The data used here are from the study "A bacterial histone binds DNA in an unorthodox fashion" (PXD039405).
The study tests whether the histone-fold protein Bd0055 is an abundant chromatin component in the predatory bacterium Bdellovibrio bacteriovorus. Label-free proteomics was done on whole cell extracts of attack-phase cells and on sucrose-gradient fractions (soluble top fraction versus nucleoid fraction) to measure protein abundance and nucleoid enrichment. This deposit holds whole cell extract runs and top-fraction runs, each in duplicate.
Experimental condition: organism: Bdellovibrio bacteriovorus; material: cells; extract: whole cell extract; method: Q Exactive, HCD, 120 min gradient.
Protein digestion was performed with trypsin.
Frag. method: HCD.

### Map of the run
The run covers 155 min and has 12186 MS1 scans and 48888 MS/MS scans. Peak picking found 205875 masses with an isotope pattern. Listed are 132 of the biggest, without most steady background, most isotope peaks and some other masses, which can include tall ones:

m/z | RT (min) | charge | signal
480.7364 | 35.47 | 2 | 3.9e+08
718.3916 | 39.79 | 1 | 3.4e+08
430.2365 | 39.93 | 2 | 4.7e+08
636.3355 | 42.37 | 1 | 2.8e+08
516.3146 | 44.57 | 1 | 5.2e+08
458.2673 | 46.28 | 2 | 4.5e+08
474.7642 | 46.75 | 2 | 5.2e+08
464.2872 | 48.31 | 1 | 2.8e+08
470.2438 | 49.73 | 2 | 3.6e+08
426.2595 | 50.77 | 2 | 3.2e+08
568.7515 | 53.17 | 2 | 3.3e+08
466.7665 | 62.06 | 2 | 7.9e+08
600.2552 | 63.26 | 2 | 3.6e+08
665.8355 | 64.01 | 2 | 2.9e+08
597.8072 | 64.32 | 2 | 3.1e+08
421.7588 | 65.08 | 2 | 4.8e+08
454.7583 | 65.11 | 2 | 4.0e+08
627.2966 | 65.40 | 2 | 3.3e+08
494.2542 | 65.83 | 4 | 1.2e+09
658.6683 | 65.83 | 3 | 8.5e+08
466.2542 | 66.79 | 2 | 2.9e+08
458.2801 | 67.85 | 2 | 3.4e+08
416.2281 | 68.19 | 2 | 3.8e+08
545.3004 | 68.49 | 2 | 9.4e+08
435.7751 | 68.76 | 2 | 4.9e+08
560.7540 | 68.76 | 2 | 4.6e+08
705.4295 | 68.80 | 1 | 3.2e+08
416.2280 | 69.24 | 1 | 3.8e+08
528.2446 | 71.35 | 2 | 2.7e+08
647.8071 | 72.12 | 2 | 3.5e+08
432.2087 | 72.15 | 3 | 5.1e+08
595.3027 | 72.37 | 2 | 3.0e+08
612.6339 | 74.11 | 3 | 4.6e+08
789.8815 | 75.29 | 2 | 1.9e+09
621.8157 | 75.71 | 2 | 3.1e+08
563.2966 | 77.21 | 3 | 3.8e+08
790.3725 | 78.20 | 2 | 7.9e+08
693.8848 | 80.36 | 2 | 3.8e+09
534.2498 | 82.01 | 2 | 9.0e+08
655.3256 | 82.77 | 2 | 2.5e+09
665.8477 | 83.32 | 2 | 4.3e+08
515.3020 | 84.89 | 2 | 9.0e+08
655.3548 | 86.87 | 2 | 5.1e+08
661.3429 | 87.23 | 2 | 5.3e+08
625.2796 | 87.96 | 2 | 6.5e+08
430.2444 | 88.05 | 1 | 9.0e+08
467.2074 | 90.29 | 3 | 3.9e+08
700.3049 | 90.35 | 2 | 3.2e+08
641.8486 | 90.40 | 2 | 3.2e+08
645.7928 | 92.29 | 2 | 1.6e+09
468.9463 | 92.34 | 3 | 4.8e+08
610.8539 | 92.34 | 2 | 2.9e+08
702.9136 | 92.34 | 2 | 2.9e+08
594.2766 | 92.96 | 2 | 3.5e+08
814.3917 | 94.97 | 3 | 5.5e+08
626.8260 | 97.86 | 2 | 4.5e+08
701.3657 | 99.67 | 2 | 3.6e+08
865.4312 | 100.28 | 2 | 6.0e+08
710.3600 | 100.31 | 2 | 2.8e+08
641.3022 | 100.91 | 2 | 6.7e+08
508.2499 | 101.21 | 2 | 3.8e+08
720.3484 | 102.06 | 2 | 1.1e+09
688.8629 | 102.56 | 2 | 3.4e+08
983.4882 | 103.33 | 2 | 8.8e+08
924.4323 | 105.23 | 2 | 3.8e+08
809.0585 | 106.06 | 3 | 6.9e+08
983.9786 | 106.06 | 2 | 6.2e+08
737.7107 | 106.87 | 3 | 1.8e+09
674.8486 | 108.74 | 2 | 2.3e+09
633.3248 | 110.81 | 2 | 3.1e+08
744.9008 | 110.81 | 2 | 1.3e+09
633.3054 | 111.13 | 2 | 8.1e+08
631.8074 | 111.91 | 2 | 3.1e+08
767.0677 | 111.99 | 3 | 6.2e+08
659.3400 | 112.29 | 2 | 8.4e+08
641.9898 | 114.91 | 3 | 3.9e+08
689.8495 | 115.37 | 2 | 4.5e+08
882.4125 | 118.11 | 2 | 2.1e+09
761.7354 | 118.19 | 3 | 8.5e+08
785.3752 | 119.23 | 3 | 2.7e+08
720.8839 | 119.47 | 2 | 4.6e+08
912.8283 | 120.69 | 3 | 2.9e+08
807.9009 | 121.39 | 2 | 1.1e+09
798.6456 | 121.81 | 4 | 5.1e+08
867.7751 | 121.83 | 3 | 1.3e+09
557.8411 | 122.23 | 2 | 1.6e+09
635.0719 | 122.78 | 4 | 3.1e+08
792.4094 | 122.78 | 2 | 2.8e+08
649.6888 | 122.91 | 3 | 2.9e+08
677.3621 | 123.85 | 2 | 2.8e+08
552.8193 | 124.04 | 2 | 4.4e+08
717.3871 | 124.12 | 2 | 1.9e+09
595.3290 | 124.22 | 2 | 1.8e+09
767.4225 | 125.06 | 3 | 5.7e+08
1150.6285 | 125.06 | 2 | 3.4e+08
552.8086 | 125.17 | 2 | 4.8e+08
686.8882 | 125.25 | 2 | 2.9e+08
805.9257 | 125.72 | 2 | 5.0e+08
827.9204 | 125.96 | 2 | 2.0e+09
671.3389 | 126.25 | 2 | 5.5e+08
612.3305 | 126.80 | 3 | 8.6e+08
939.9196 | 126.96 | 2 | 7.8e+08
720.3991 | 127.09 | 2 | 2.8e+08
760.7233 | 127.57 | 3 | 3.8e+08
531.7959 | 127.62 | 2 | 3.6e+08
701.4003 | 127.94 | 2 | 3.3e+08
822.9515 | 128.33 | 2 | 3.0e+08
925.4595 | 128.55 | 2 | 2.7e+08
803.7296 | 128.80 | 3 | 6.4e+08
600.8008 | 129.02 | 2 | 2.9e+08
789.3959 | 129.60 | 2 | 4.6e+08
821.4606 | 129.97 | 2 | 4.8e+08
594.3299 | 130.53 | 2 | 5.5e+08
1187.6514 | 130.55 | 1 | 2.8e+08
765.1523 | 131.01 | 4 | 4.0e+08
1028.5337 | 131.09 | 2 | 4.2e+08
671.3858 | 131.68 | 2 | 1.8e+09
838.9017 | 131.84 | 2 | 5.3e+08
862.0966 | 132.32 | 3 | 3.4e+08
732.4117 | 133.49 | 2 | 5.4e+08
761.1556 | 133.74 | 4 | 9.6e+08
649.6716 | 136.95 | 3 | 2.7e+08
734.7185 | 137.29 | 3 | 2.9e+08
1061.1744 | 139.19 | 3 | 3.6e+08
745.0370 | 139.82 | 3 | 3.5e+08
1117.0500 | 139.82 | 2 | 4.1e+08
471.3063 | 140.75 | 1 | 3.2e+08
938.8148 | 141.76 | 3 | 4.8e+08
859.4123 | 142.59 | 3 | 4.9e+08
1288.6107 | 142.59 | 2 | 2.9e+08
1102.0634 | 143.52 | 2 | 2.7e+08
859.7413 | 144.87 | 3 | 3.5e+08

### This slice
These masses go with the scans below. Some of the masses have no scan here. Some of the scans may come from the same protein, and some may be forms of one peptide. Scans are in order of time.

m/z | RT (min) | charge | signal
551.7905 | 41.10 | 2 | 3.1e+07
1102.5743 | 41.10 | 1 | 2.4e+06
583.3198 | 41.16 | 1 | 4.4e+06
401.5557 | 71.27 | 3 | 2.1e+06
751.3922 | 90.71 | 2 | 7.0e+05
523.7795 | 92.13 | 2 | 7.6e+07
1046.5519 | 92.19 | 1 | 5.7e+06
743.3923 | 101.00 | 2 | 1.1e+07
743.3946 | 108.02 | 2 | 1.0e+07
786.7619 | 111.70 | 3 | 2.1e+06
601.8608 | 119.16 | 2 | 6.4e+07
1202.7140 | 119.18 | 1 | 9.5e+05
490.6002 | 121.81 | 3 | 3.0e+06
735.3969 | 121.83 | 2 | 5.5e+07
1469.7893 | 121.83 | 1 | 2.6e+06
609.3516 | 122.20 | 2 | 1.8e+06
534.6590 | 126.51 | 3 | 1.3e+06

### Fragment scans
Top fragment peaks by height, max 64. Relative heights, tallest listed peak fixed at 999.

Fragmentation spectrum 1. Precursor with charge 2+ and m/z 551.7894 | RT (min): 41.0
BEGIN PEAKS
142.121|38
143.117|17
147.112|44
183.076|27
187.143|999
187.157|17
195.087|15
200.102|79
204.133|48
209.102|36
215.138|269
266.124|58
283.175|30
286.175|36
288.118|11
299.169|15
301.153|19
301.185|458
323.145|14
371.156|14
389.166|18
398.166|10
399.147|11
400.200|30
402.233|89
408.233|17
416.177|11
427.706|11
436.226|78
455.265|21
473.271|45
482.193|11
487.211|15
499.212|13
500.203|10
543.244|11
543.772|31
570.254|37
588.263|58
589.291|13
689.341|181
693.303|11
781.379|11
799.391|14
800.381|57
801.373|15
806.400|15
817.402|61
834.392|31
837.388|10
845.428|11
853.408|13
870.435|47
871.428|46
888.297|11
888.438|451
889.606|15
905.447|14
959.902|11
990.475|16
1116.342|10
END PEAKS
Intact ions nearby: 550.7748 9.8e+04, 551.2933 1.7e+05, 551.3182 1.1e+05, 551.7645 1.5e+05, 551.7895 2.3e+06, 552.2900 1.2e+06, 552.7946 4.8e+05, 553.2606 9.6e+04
Annotation: 147.112 -> y1 +K, 204.133 -> y2 +G, 301.185 -> y3 +P, 402.233 -> y4 +T, 473.271 -> y5 +A, 689.341 -> y7 +TD, 817.402 -> y8 +Q, 888.438 -> y9 +A, 215.138 -> b2 +TI, 286.175 -> b3 +A, 283.175 -> y3-18, 799.391 -> y8-18, 800.381 -> y8-17, 400.200 -> y8-18^2, 870.435 -> y9-18, 187.143 -> a2, 200.102 -> int(AQ), 288.118 -> int(TDA), 389.166 -> int(TDAT), 416.177 -> int(AQTD)
Top hit: TIAQTDATPGK (prob. 99%)
Protein: Putative chemotaxis protein CheX (cheX, Q6MM24)

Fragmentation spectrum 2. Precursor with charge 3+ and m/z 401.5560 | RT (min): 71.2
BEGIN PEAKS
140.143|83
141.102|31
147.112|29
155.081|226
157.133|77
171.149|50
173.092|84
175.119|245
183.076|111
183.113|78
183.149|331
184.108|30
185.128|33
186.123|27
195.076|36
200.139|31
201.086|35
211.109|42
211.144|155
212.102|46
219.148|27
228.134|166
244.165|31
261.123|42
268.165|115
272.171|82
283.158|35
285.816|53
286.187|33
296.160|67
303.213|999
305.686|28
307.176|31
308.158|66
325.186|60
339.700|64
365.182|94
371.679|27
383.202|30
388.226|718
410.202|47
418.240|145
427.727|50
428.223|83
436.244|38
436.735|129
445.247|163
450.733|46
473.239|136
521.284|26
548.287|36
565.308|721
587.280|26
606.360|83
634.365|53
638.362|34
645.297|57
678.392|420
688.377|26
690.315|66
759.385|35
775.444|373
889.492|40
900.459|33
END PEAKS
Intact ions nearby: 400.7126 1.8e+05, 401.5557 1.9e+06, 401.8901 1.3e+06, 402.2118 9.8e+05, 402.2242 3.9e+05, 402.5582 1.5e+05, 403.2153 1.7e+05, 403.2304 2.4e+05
Annotation: 175.119 -> y1 +R, 303.213 -> y2 +K, 418.240 -> y3 +D, 565.308 -> y4 +F, 283.158 -> y4^2, 678.392 -> y5 +L, 339.700 -> y5^2, 775.444 -> y6 +P, 388.226 -> y6^2, 889.492 -> y7 +N, 445.247 -> y7^2, 201.086 -> b2 +EA, 286.187 -> y2-17, 548.287 -> y4-17, 436.244 -> y7-18^2, 436.735 -> y7-17^2, 183.076 -> b2-18, 296.160 -> b3-18, 410.202 -> b4-18, 173.092 -> a2, 157.133 -> int(AI-28), 183.149 -> int(PL-28), 184.108 -> int(NP-28), 185.128 -> int(AI), 200.139 -> int(IN-28), 211.144 -> int(PL), 212.102 -> int(NP), 228.134 -> int(IN), 325.186 -> int(INP), 473.239 -> int(PLFD)
Top hit: EAINPLFDKR (prob. 99%)
Protein: Putative chemotaxis protein CheX (cheX, Q6MM24)

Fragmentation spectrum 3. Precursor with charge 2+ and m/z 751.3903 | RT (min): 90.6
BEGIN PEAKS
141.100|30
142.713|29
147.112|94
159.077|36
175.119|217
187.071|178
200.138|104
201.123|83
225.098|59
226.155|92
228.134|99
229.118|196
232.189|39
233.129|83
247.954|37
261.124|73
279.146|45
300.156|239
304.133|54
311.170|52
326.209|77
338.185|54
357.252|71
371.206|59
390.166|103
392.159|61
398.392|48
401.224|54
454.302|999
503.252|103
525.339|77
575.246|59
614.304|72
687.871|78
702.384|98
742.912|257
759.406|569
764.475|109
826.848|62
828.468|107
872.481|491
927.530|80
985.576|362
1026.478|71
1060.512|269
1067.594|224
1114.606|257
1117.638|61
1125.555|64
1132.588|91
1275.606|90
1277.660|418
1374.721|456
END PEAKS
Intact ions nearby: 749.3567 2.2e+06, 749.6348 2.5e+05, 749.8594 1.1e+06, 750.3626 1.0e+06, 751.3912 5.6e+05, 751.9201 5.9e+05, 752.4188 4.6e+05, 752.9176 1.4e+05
Annotation: 147.112 -> y1 +K, 357.252 -> y3 +PL, 454.302 -> y4 +P, 525.339 -> y5 +A, 828.468 -> y8 +GM[+15.9949]V, 927.530 -> y9 +V, 187.071 -> b2 +GE, 300.156 -> b3 +I, 575.246 -> b6 +AGM[+15.9949], 1067.594 -> y11-64, 159.077 -> a2, 304.133 -> int(GM[+15.9949]V)
Top hit: GEIAGM[+15.9949]VGM[+15.9949]VAPPLK (prob. 99%)
Protein: Putative chemotaxis protein CheX (cheX, Q6MM24)

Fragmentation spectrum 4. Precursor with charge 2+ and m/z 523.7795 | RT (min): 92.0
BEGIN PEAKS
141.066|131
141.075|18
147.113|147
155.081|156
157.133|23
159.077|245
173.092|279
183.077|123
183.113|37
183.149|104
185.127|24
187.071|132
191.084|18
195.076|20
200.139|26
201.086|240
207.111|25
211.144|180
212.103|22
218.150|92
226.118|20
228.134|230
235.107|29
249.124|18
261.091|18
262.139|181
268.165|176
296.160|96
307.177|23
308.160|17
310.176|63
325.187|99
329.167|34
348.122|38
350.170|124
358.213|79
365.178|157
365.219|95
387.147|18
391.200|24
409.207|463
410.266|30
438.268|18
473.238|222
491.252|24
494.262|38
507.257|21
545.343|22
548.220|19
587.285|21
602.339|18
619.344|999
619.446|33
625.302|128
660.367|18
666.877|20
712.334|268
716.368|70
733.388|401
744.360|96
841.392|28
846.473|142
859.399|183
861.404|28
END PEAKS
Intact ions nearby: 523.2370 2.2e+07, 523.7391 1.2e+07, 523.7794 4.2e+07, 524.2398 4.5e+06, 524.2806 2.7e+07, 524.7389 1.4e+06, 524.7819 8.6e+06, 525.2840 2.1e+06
Compared with scan 2, the neutral mass is about 156.10 Da lighter. The peaks in common include scan 2's b2. Moved by the same mass, divided by the ion's charge: scan 2's y2 to 147.113 (y1 here), y3 to 262.139 (y2 here), y4 to 409.207 (y3 here), y6 to 619.344 (y5 here), y6^2 to 310.176 (y5^2 here).
Annotation: 147.113 -> y1 +K, 262.139 -> y2 +D, 409.207 -> y3 +F, 619.344 -> y5 +PL, 310.176 -> y5^2, 733.388 -> y6 +N, 846.473 -> y7 +I, 201.086 -> b2 +EA, 391.200 -> y3-18, 183.077 -> b2-18, 296.160 -> b3-18, 507.257 -> b5-18, 173.092 -> a2, 157.133 -> int(AI-28), 183.149 -> int(PL-28), 185.127 -> int(AI), 200.139 -> int(IN-28), 211.144 -> int(PL), 212.103 -> int(NP), 228.134 -> int(IN), 325.187 -> int(INP), 358.213 -> int(PLF), 438.268 -> int(INPL), 473.238 -> int(PLFD)
Top hit: EAINPLFDK (prob. 99%)
Protein: Putative chemotaxis protein CheX (cheX, Q6MM24)
Likely co-fragmented peptide: GEFSMEFAK [z=2] - 187.071 -> b2, 218.150 -> y2, 365.219 -> y3, 494.262 -> y4, 625.302 -> y5, 712.334 -> y6, 859.399 -> y7

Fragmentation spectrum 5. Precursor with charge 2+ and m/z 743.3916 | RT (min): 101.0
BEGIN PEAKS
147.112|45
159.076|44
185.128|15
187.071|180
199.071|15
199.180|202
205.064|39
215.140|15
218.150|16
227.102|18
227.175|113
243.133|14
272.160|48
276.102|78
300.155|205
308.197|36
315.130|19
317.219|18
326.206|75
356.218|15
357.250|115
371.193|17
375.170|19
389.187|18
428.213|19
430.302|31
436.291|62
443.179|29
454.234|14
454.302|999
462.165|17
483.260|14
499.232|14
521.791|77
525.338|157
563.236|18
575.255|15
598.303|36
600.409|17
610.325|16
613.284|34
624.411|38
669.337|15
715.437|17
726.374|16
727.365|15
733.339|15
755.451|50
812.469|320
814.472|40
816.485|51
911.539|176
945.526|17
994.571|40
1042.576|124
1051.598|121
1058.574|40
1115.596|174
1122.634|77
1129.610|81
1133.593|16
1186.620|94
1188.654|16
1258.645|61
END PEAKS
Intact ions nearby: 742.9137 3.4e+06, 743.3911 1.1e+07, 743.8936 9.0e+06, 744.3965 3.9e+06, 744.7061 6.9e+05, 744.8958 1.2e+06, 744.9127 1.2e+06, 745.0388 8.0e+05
Compared with scan 3, this peptide measures about 16.00 Da lighter. The peaks in common include scan 3's b2, b3, b6, y1, y3, y4 and y5. Shifted by that mass: scan 3's y8 to 812.469, y9 to 911.539.
Annotation: 147.112 -> y1 +K, 357.250 -> y3 +PL, 454.302 -> y4 +P, 525.338 -> y5 +A, 624.411 -> y6 +V, 755.451 -> y7 +M, 812.469 -> y8 +G, 911.539 -> y9 +V, 1058.574 -> y10 +M[+15.9949], 1115.596 -> y11 +G, 1186.620 -> y12 +A, 187.071 -> b2 +GE, 300.155 -> b3 +I, 371.193 -> b4 +A, 428.213 -> b5 +G, 575.255 -> b6 +M[+15.9949], 436.291 -> y4-18, 994.571 -> y10-64, 1051.598 -> y11-64, 1122.634 -> y12-64, 159.076 -> a2, 272.160 -> a3, 185.128 -> int(IA), 205.064 -> int(GM[+15.9949]), 215.140 -> int(EI-28), 243.133 -> int(EI), 276.102 -> int(AGM[+15.9949]), 308.197 -> int(PPL), 375.170 -> int(AGM[+15.9949]V), 389.187 -> int(IAGM[+15.9949])
Top hit: GEIAGM[+15.9949]VGMVAPPLK (prob. 99%)
Protein: Putative chemotaxis protein CheX (cheX, Q6MM24)
Likely co-fragmented peptide: LIESPETDGLIVAK [z=2] - 218.150 -> y2, 227.175 -> b2, 317.219 -> y3, 356.218 -> b3, 430.302 -> y4, 600.409 -> y6, 715.437 -> y7, 816.485 -> y8, 945.526 -> y9, 1042.576 -> y10, 1129.610 -> y11, 1258.645 -> y12

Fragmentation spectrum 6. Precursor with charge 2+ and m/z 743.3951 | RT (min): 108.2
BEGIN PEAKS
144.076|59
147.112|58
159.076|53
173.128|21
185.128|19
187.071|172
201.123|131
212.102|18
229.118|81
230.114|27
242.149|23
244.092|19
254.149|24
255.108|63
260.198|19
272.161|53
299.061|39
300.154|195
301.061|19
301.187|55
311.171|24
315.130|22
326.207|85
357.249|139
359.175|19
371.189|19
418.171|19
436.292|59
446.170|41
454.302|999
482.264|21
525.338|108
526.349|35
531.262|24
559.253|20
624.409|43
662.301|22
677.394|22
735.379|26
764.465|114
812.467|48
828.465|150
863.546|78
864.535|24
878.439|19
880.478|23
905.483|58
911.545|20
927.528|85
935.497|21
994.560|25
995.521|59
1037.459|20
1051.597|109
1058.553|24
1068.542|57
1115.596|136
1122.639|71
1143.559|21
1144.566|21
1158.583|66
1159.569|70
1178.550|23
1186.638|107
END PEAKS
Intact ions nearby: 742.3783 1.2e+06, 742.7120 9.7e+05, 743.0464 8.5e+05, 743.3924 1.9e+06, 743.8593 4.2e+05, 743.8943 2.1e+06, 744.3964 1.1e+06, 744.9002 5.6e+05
Same precursor as scan 5, but 7 min later. A modification may sit on another residue here, which would move the fragments between the two sites. Recurring here: scan 5's b4, y1, y3, y4, y5, y6, y11 and y12.
Annotation: 147.112 -> y1 +K, 260.198 -> y2 +L, 357.249 -> y3 +P, 454.302 -> y4 +P, 525.338 -> y5 +A, 624.409 -> y6 +V, 828.465 -> y8 +GM[+15.9949], 927.528 -> y9 +V, 1115.596 -> y11 +GM, 1186.638 -> y12 +A, 187.071 -> b2 +GE, 300.154 -> b3 +I, 371.189 -> b4 +A, 559.253 -> b6 +GM, 436.292 -> y4-18, 764.465 -> y8-64, 1051.597 -> y11-64, 1122.639 -> y12-64, 159.076 -> a2, 272.161 -> a3, 531.262 -> a6, 185.128 -> int(IA), 242.149 -> int(IAG), 359.175 -> int(AGMV)
Top hit: GEIAGMVGM[+15.9949]VAPPLK (prob. 98%)
Protein: Putative chemotaxis protein CheX (cheX, Q6MM24)

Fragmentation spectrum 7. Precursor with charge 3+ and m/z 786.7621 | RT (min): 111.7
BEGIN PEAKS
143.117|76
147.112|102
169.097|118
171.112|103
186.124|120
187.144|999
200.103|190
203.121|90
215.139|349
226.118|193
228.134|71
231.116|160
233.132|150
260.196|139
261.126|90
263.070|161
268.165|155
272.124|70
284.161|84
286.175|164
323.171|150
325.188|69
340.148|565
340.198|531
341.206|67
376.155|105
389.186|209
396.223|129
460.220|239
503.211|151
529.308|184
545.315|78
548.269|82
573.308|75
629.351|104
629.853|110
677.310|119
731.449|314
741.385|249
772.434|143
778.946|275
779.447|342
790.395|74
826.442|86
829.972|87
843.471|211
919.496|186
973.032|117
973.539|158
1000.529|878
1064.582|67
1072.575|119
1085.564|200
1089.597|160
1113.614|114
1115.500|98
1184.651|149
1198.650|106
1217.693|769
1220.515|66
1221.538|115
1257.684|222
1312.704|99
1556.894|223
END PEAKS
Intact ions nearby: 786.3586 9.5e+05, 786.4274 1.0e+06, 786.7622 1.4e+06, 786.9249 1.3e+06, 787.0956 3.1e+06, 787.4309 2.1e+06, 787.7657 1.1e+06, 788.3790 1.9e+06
Annotation: 147.112 -> y1 +K, 260.196 -> y2 +L, 731.449 -> y6, 1217.693 -> y10, 1556.894 -> y13 +PGK[+57.0215], 778.946 -> y13^2, 973.032 -> y17^2, 1072.575 -> y19^2 +AQ, 215.139 -> b2 +TI, 286.175 -> b3 +A, 1000.529 -> b18^2, 843.471 -> y7-17, 268.165 -> b3-18, 396.223 -> b4-18, 741.385 -> b14-17^2, 187.144 -> a2, 200.103 -> int(AQ), 226.118 -> int(PQ), 340.198 -> int(PGK[+57.0215]), 779.447 -> y13^2 iso1, 973.539 -> y17^2 iso1
Top hit: TIAQTDATPGK[+57.0215]PFIEPQFVLK (prob. 40%)
Protein: Putative chemotaxis protein CheX (cheX, Q6MM24), if the peptide is right

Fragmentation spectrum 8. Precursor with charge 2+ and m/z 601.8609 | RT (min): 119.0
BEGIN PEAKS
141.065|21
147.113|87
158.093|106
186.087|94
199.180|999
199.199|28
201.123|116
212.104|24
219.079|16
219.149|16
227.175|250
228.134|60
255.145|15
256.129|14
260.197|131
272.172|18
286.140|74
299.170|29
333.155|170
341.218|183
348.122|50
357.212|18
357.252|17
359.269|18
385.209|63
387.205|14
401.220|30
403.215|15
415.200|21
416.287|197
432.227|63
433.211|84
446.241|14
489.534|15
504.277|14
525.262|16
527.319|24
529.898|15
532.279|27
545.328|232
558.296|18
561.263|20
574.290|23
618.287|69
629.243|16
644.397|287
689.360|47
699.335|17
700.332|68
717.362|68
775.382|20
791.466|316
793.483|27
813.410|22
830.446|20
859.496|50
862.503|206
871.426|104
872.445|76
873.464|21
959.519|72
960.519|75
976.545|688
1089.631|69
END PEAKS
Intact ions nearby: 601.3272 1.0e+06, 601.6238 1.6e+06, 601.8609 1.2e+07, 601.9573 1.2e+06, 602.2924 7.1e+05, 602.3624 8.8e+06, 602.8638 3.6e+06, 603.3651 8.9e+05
Annotation: 147.113 -> y1 +K, 260.197 -> y2 +I, 359.269 -> y3 +V, 416.287 -> y4 +G, 545.328 -> y5 +E, 644.397 -> y6 +V, 791.466 -> y7 +F, 862.503 -> y8 +A, 976.545 -> y9 +N, 1089.631 -> y10 +I, 227.175 -> b2 +LI, 341.218 -> b3 +N, 527.319 -> y5-18, 959.519 -> y9-17, 199.180 -> a2, 158.093 -> int(NA-28), 186.087 -> int(NA), 228.134 -> int(IN), 286.140 -> int(VEG), 299.170 -> int(INA), 333.155 -> int(NAF), 385.209 -> int(VEGV), 446.241 -> int(INAF), 960.519 -> y9-17 iso1
Top hit: LINAFVEGVIK (prob. 99%)
Protein: Putative chemotaxis protein CheX (cheX, Q6MM24)

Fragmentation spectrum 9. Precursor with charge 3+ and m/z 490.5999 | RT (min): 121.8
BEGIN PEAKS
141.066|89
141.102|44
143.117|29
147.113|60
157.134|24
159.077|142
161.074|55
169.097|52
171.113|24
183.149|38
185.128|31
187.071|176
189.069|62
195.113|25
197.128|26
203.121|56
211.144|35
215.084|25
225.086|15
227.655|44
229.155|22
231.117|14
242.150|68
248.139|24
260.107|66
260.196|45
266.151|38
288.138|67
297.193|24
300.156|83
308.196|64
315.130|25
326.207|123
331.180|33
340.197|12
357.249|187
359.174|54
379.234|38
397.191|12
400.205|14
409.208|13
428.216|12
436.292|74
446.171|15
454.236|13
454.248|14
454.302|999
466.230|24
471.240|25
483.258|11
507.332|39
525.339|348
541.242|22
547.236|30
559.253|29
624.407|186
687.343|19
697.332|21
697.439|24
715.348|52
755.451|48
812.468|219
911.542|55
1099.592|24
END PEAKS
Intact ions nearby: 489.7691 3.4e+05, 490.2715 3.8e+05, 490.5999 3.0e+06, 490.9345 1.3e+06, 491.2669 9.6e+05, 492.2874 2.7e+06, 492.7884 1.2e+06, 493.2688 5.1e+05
Against scan 5, this peptide measures about 15.99 Da lighter. Recurring here: scan 5's y1, y3, y4, y5, y6, y7, y8 and y9. Moved by the same mass: that scan's b6 to 559.253, y11 to 1099.592.
Annotation: 147.113 -> y1 +K, 260.196 -> y2 +L, 357.249 -> y3 +P, 454.302 -> y4 +P, 227.655 -> y4^2, 525.339 -> y5 +A, 624.407 -> y6 +V, 755.451 -> y7 +M, 812.468 -> y8 +G, 911.542 -> y9 +V, 1099.592 -> y11 +GM, 187.071 -> b2 +GE, 300.156 -> b3 +I, 428.216 -> b5 +AG, 559.253 -> b6 +M, 715.348 -> b8 +VG, 436.292 -> y4-18, 541.242 -> b6-18, 697.332 -> b8-18, 159.077 -> a2, 141.102 -> int(AP-28), 143.117 -> int(VA-28), 157.134 -> int(IA-28), 161.074 -> int(GM-28), 169.097 -> int(AP), 171.113 -> int(VA), 183.149 -> int(PL-28), 185.128 -> int(IA), 189.069 -> int(GM), 195.113 -> int(PP), 203.121 -> int(MV-28), 211.144 -> int(PL), 231.117 -> int(MV), 242.150 -> int(IAG), 260.107 -> int(AGM), 266.151 -> int(APP), 288.138 -> int(GMV), 308.196 -> int(PPL), 359.174 -> int(AGMV), 379.234 -> int(APPL)
Top hit: GEIAGMVGMVAPPLK (prob. 99%)
Protein: Putative chemotaxis protein CheX (cheX, Q6MM24)

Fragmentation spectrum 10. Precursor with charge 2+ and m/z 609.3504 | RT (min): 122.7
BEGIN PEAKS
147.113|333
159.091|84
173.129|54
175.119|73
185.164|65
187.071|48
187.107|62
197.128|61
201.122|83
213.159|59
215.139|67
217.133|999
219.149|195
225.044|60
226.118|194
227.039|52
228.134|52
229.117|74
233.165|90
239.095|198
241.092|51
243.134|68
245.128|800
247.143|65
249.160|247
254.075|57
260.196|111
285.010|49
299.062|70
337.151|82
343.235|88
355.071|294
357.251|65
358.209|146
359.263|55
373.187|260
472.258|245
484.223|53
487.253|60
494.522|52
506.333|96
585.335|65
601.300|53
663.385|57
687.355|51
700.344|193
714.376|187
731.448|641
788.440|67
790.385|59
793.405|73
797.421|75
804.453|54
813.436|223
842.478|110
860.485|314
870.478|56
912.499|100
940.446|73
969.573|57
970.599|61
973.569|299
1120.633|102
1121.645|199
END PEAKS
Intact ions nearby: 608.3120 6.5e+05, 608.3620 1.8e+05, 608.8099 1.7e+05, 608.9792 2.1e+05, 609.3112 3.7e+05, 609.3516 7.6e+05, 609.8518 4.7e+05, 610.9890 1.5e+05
Annotation: 147.113 -> y1 +K, 260.196 -> y2 +L, 359.263 -> y3 +V, 506.333 -> y4 +F, 731.448 -> y6 +PQ, 860.485 -> y7 +E, 973.569 -> y8 +I, 1120.633 -> y9 +F, 245.128 -> b2 +PF, 358.209 -> b3 +I, 487.253 -> b4 +E, 842.478 -> y7-18, 217.133 -> a2, 185.164 -> int(VL-28), 213.159 -> int(VL), 215.139 -> int(IE-28), 219.149 -> int(FV-28), 226.118 -> int(PQ), 243.134 -> int(IE), 247.143 -> int(FV), 373.187 -> int(PQF), 585.335 -> int(PQFVL)
Top hit: PFIEPQFVLK (prob. 99%)
Protein: Putative chemotaxis protein CheX (cheX, Q6MM24)

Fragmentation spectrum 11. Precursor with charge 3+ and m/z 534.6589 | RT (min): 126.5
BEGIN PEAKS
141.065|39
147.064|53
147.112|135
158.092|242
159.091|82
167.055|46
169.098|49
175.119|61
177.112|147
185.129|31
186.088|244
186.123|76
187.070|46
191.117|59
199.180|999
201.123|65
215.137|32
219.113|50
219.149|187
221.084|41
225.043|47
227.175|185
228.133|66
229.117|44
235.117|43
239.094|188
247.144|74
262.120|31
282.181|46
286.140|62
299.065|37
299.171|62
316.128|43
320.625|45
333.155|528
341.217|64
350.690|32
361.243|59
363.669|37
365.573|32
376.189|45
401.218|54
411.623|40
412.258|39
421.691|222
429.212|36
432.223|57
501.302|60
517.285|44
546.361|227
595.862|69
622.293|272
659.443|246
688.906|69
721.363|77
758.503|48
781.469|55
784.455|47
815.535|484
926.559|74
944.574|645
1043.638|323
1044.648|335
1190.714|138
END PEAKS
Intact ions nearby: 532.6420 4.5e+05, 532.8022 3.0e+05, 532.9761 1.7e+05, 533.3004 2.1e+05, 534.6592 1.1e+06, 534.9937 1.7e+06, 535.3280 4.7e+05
Relative to scan 8, the neutral mass is about 399.25 Da heavier. Recurring here: scan 8's b2, b3 and y1. Moved by the same mass: that scan's y2 to 659.443 (y5 here), y3 to 758.503 (y6 here), y4 to 815.535 (y7 here), y5 to 944.574 (y8 here), y6 to 1043.638 (y9 here).
Annotation: 147.112 -> y1 +K, 361.243 -> y3 +TL, 546.361 -> y4 +K[+57.0215], 659.443 -> y5 +I, 758.503 -> y6 +V, 815.535 -> y7 +G, 944.574 -> y8 +E, 1043.638 -> y9 +V, 1190.714 -> y10 +F, 595.862 -> y10^2, 227.175 -> b2 +LI, 341.217 -> b3 +N, 412.258 -> b4 +A, 926.559 -> y8-18, 199.180 -> a2, 158.092 -> int(NA-28), 186.088 -> int(NA), 187.070 -> int(EG), 191.117 -> int(AF-28), 201.123 -> int(VE-28), 215.137 -> int(TL), 219.113 -> int(AF), 219.149 -> int(FV-28), 228.133 -> int(IN), 229.117 -> int(VE), 247.144 -> int(FV), 286.140 -> int(VEG), 299.171 -> int(INA), 333.155 -> int(NAF), 432.223 -> int(NAFV), 1044.648 -> y9 iso1
Top hit: LINAFVEGVIK[+57.0215]TLK (prob. 90%)
Protein: Putative chemotaxis protein CheX (cheX, Q6MM24)

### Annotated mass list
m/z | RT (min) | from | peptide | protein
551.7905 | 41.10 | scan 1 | TIAQTDATPGK | cheX
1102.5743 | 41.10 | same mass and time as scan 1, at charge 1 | TIAQTDATPGK | cheX
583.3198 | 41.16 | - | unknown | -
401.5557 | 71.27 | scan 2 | EAINPLFDKR | cheX
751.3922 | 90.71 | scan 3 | GEIAGM[+15.9949]VGM[+15.9949]VAPPLK | cheX
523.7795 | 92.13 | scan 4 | EAINPLFDK | cheX
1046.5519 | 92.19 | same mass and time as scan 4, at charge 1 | EAINPLFDK | cheX
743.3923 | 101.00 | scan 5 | GEIAGM[+15.9949]VGMVAPPLK | cheX
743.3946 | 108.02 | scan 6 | GEIAGMVGM[+15.9949]VAPPLK | cheX
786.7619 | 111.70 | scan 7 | TIAQTDATPGK[+57.0215]PFIEPQFVLK (only a guess) | cheX, if the peptide is right
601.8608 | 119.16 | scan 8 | LINAFVEGVIK | cheX
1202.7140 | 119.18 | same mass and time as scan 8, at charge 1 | LINAFVEGVIK | cheX
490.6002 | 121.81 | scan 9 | GEIAGMVGMVAPPLK | cheX
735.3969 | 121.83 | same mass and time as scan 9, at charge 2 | GEIAGMVGMVAPPLK | cheX
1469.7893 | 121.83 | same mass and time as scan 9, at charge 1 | GEIAGMVGMVAPPLK | cheX
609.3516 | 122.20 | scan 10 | PFIEPQFVLK | cheX
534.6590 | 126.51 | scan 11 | LINAFVEGVIK[+57.0215]TLK | cheX

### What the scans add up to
- Scans 1, 2, 3, 4, 5, 6, 8, 9, 10 and 11: 7 peptides of Putative chemotaxis protein CheX (cheX, Q6MM24). These scans cover residues 7-66 of its 166 residues. Scan 7 may belong here too.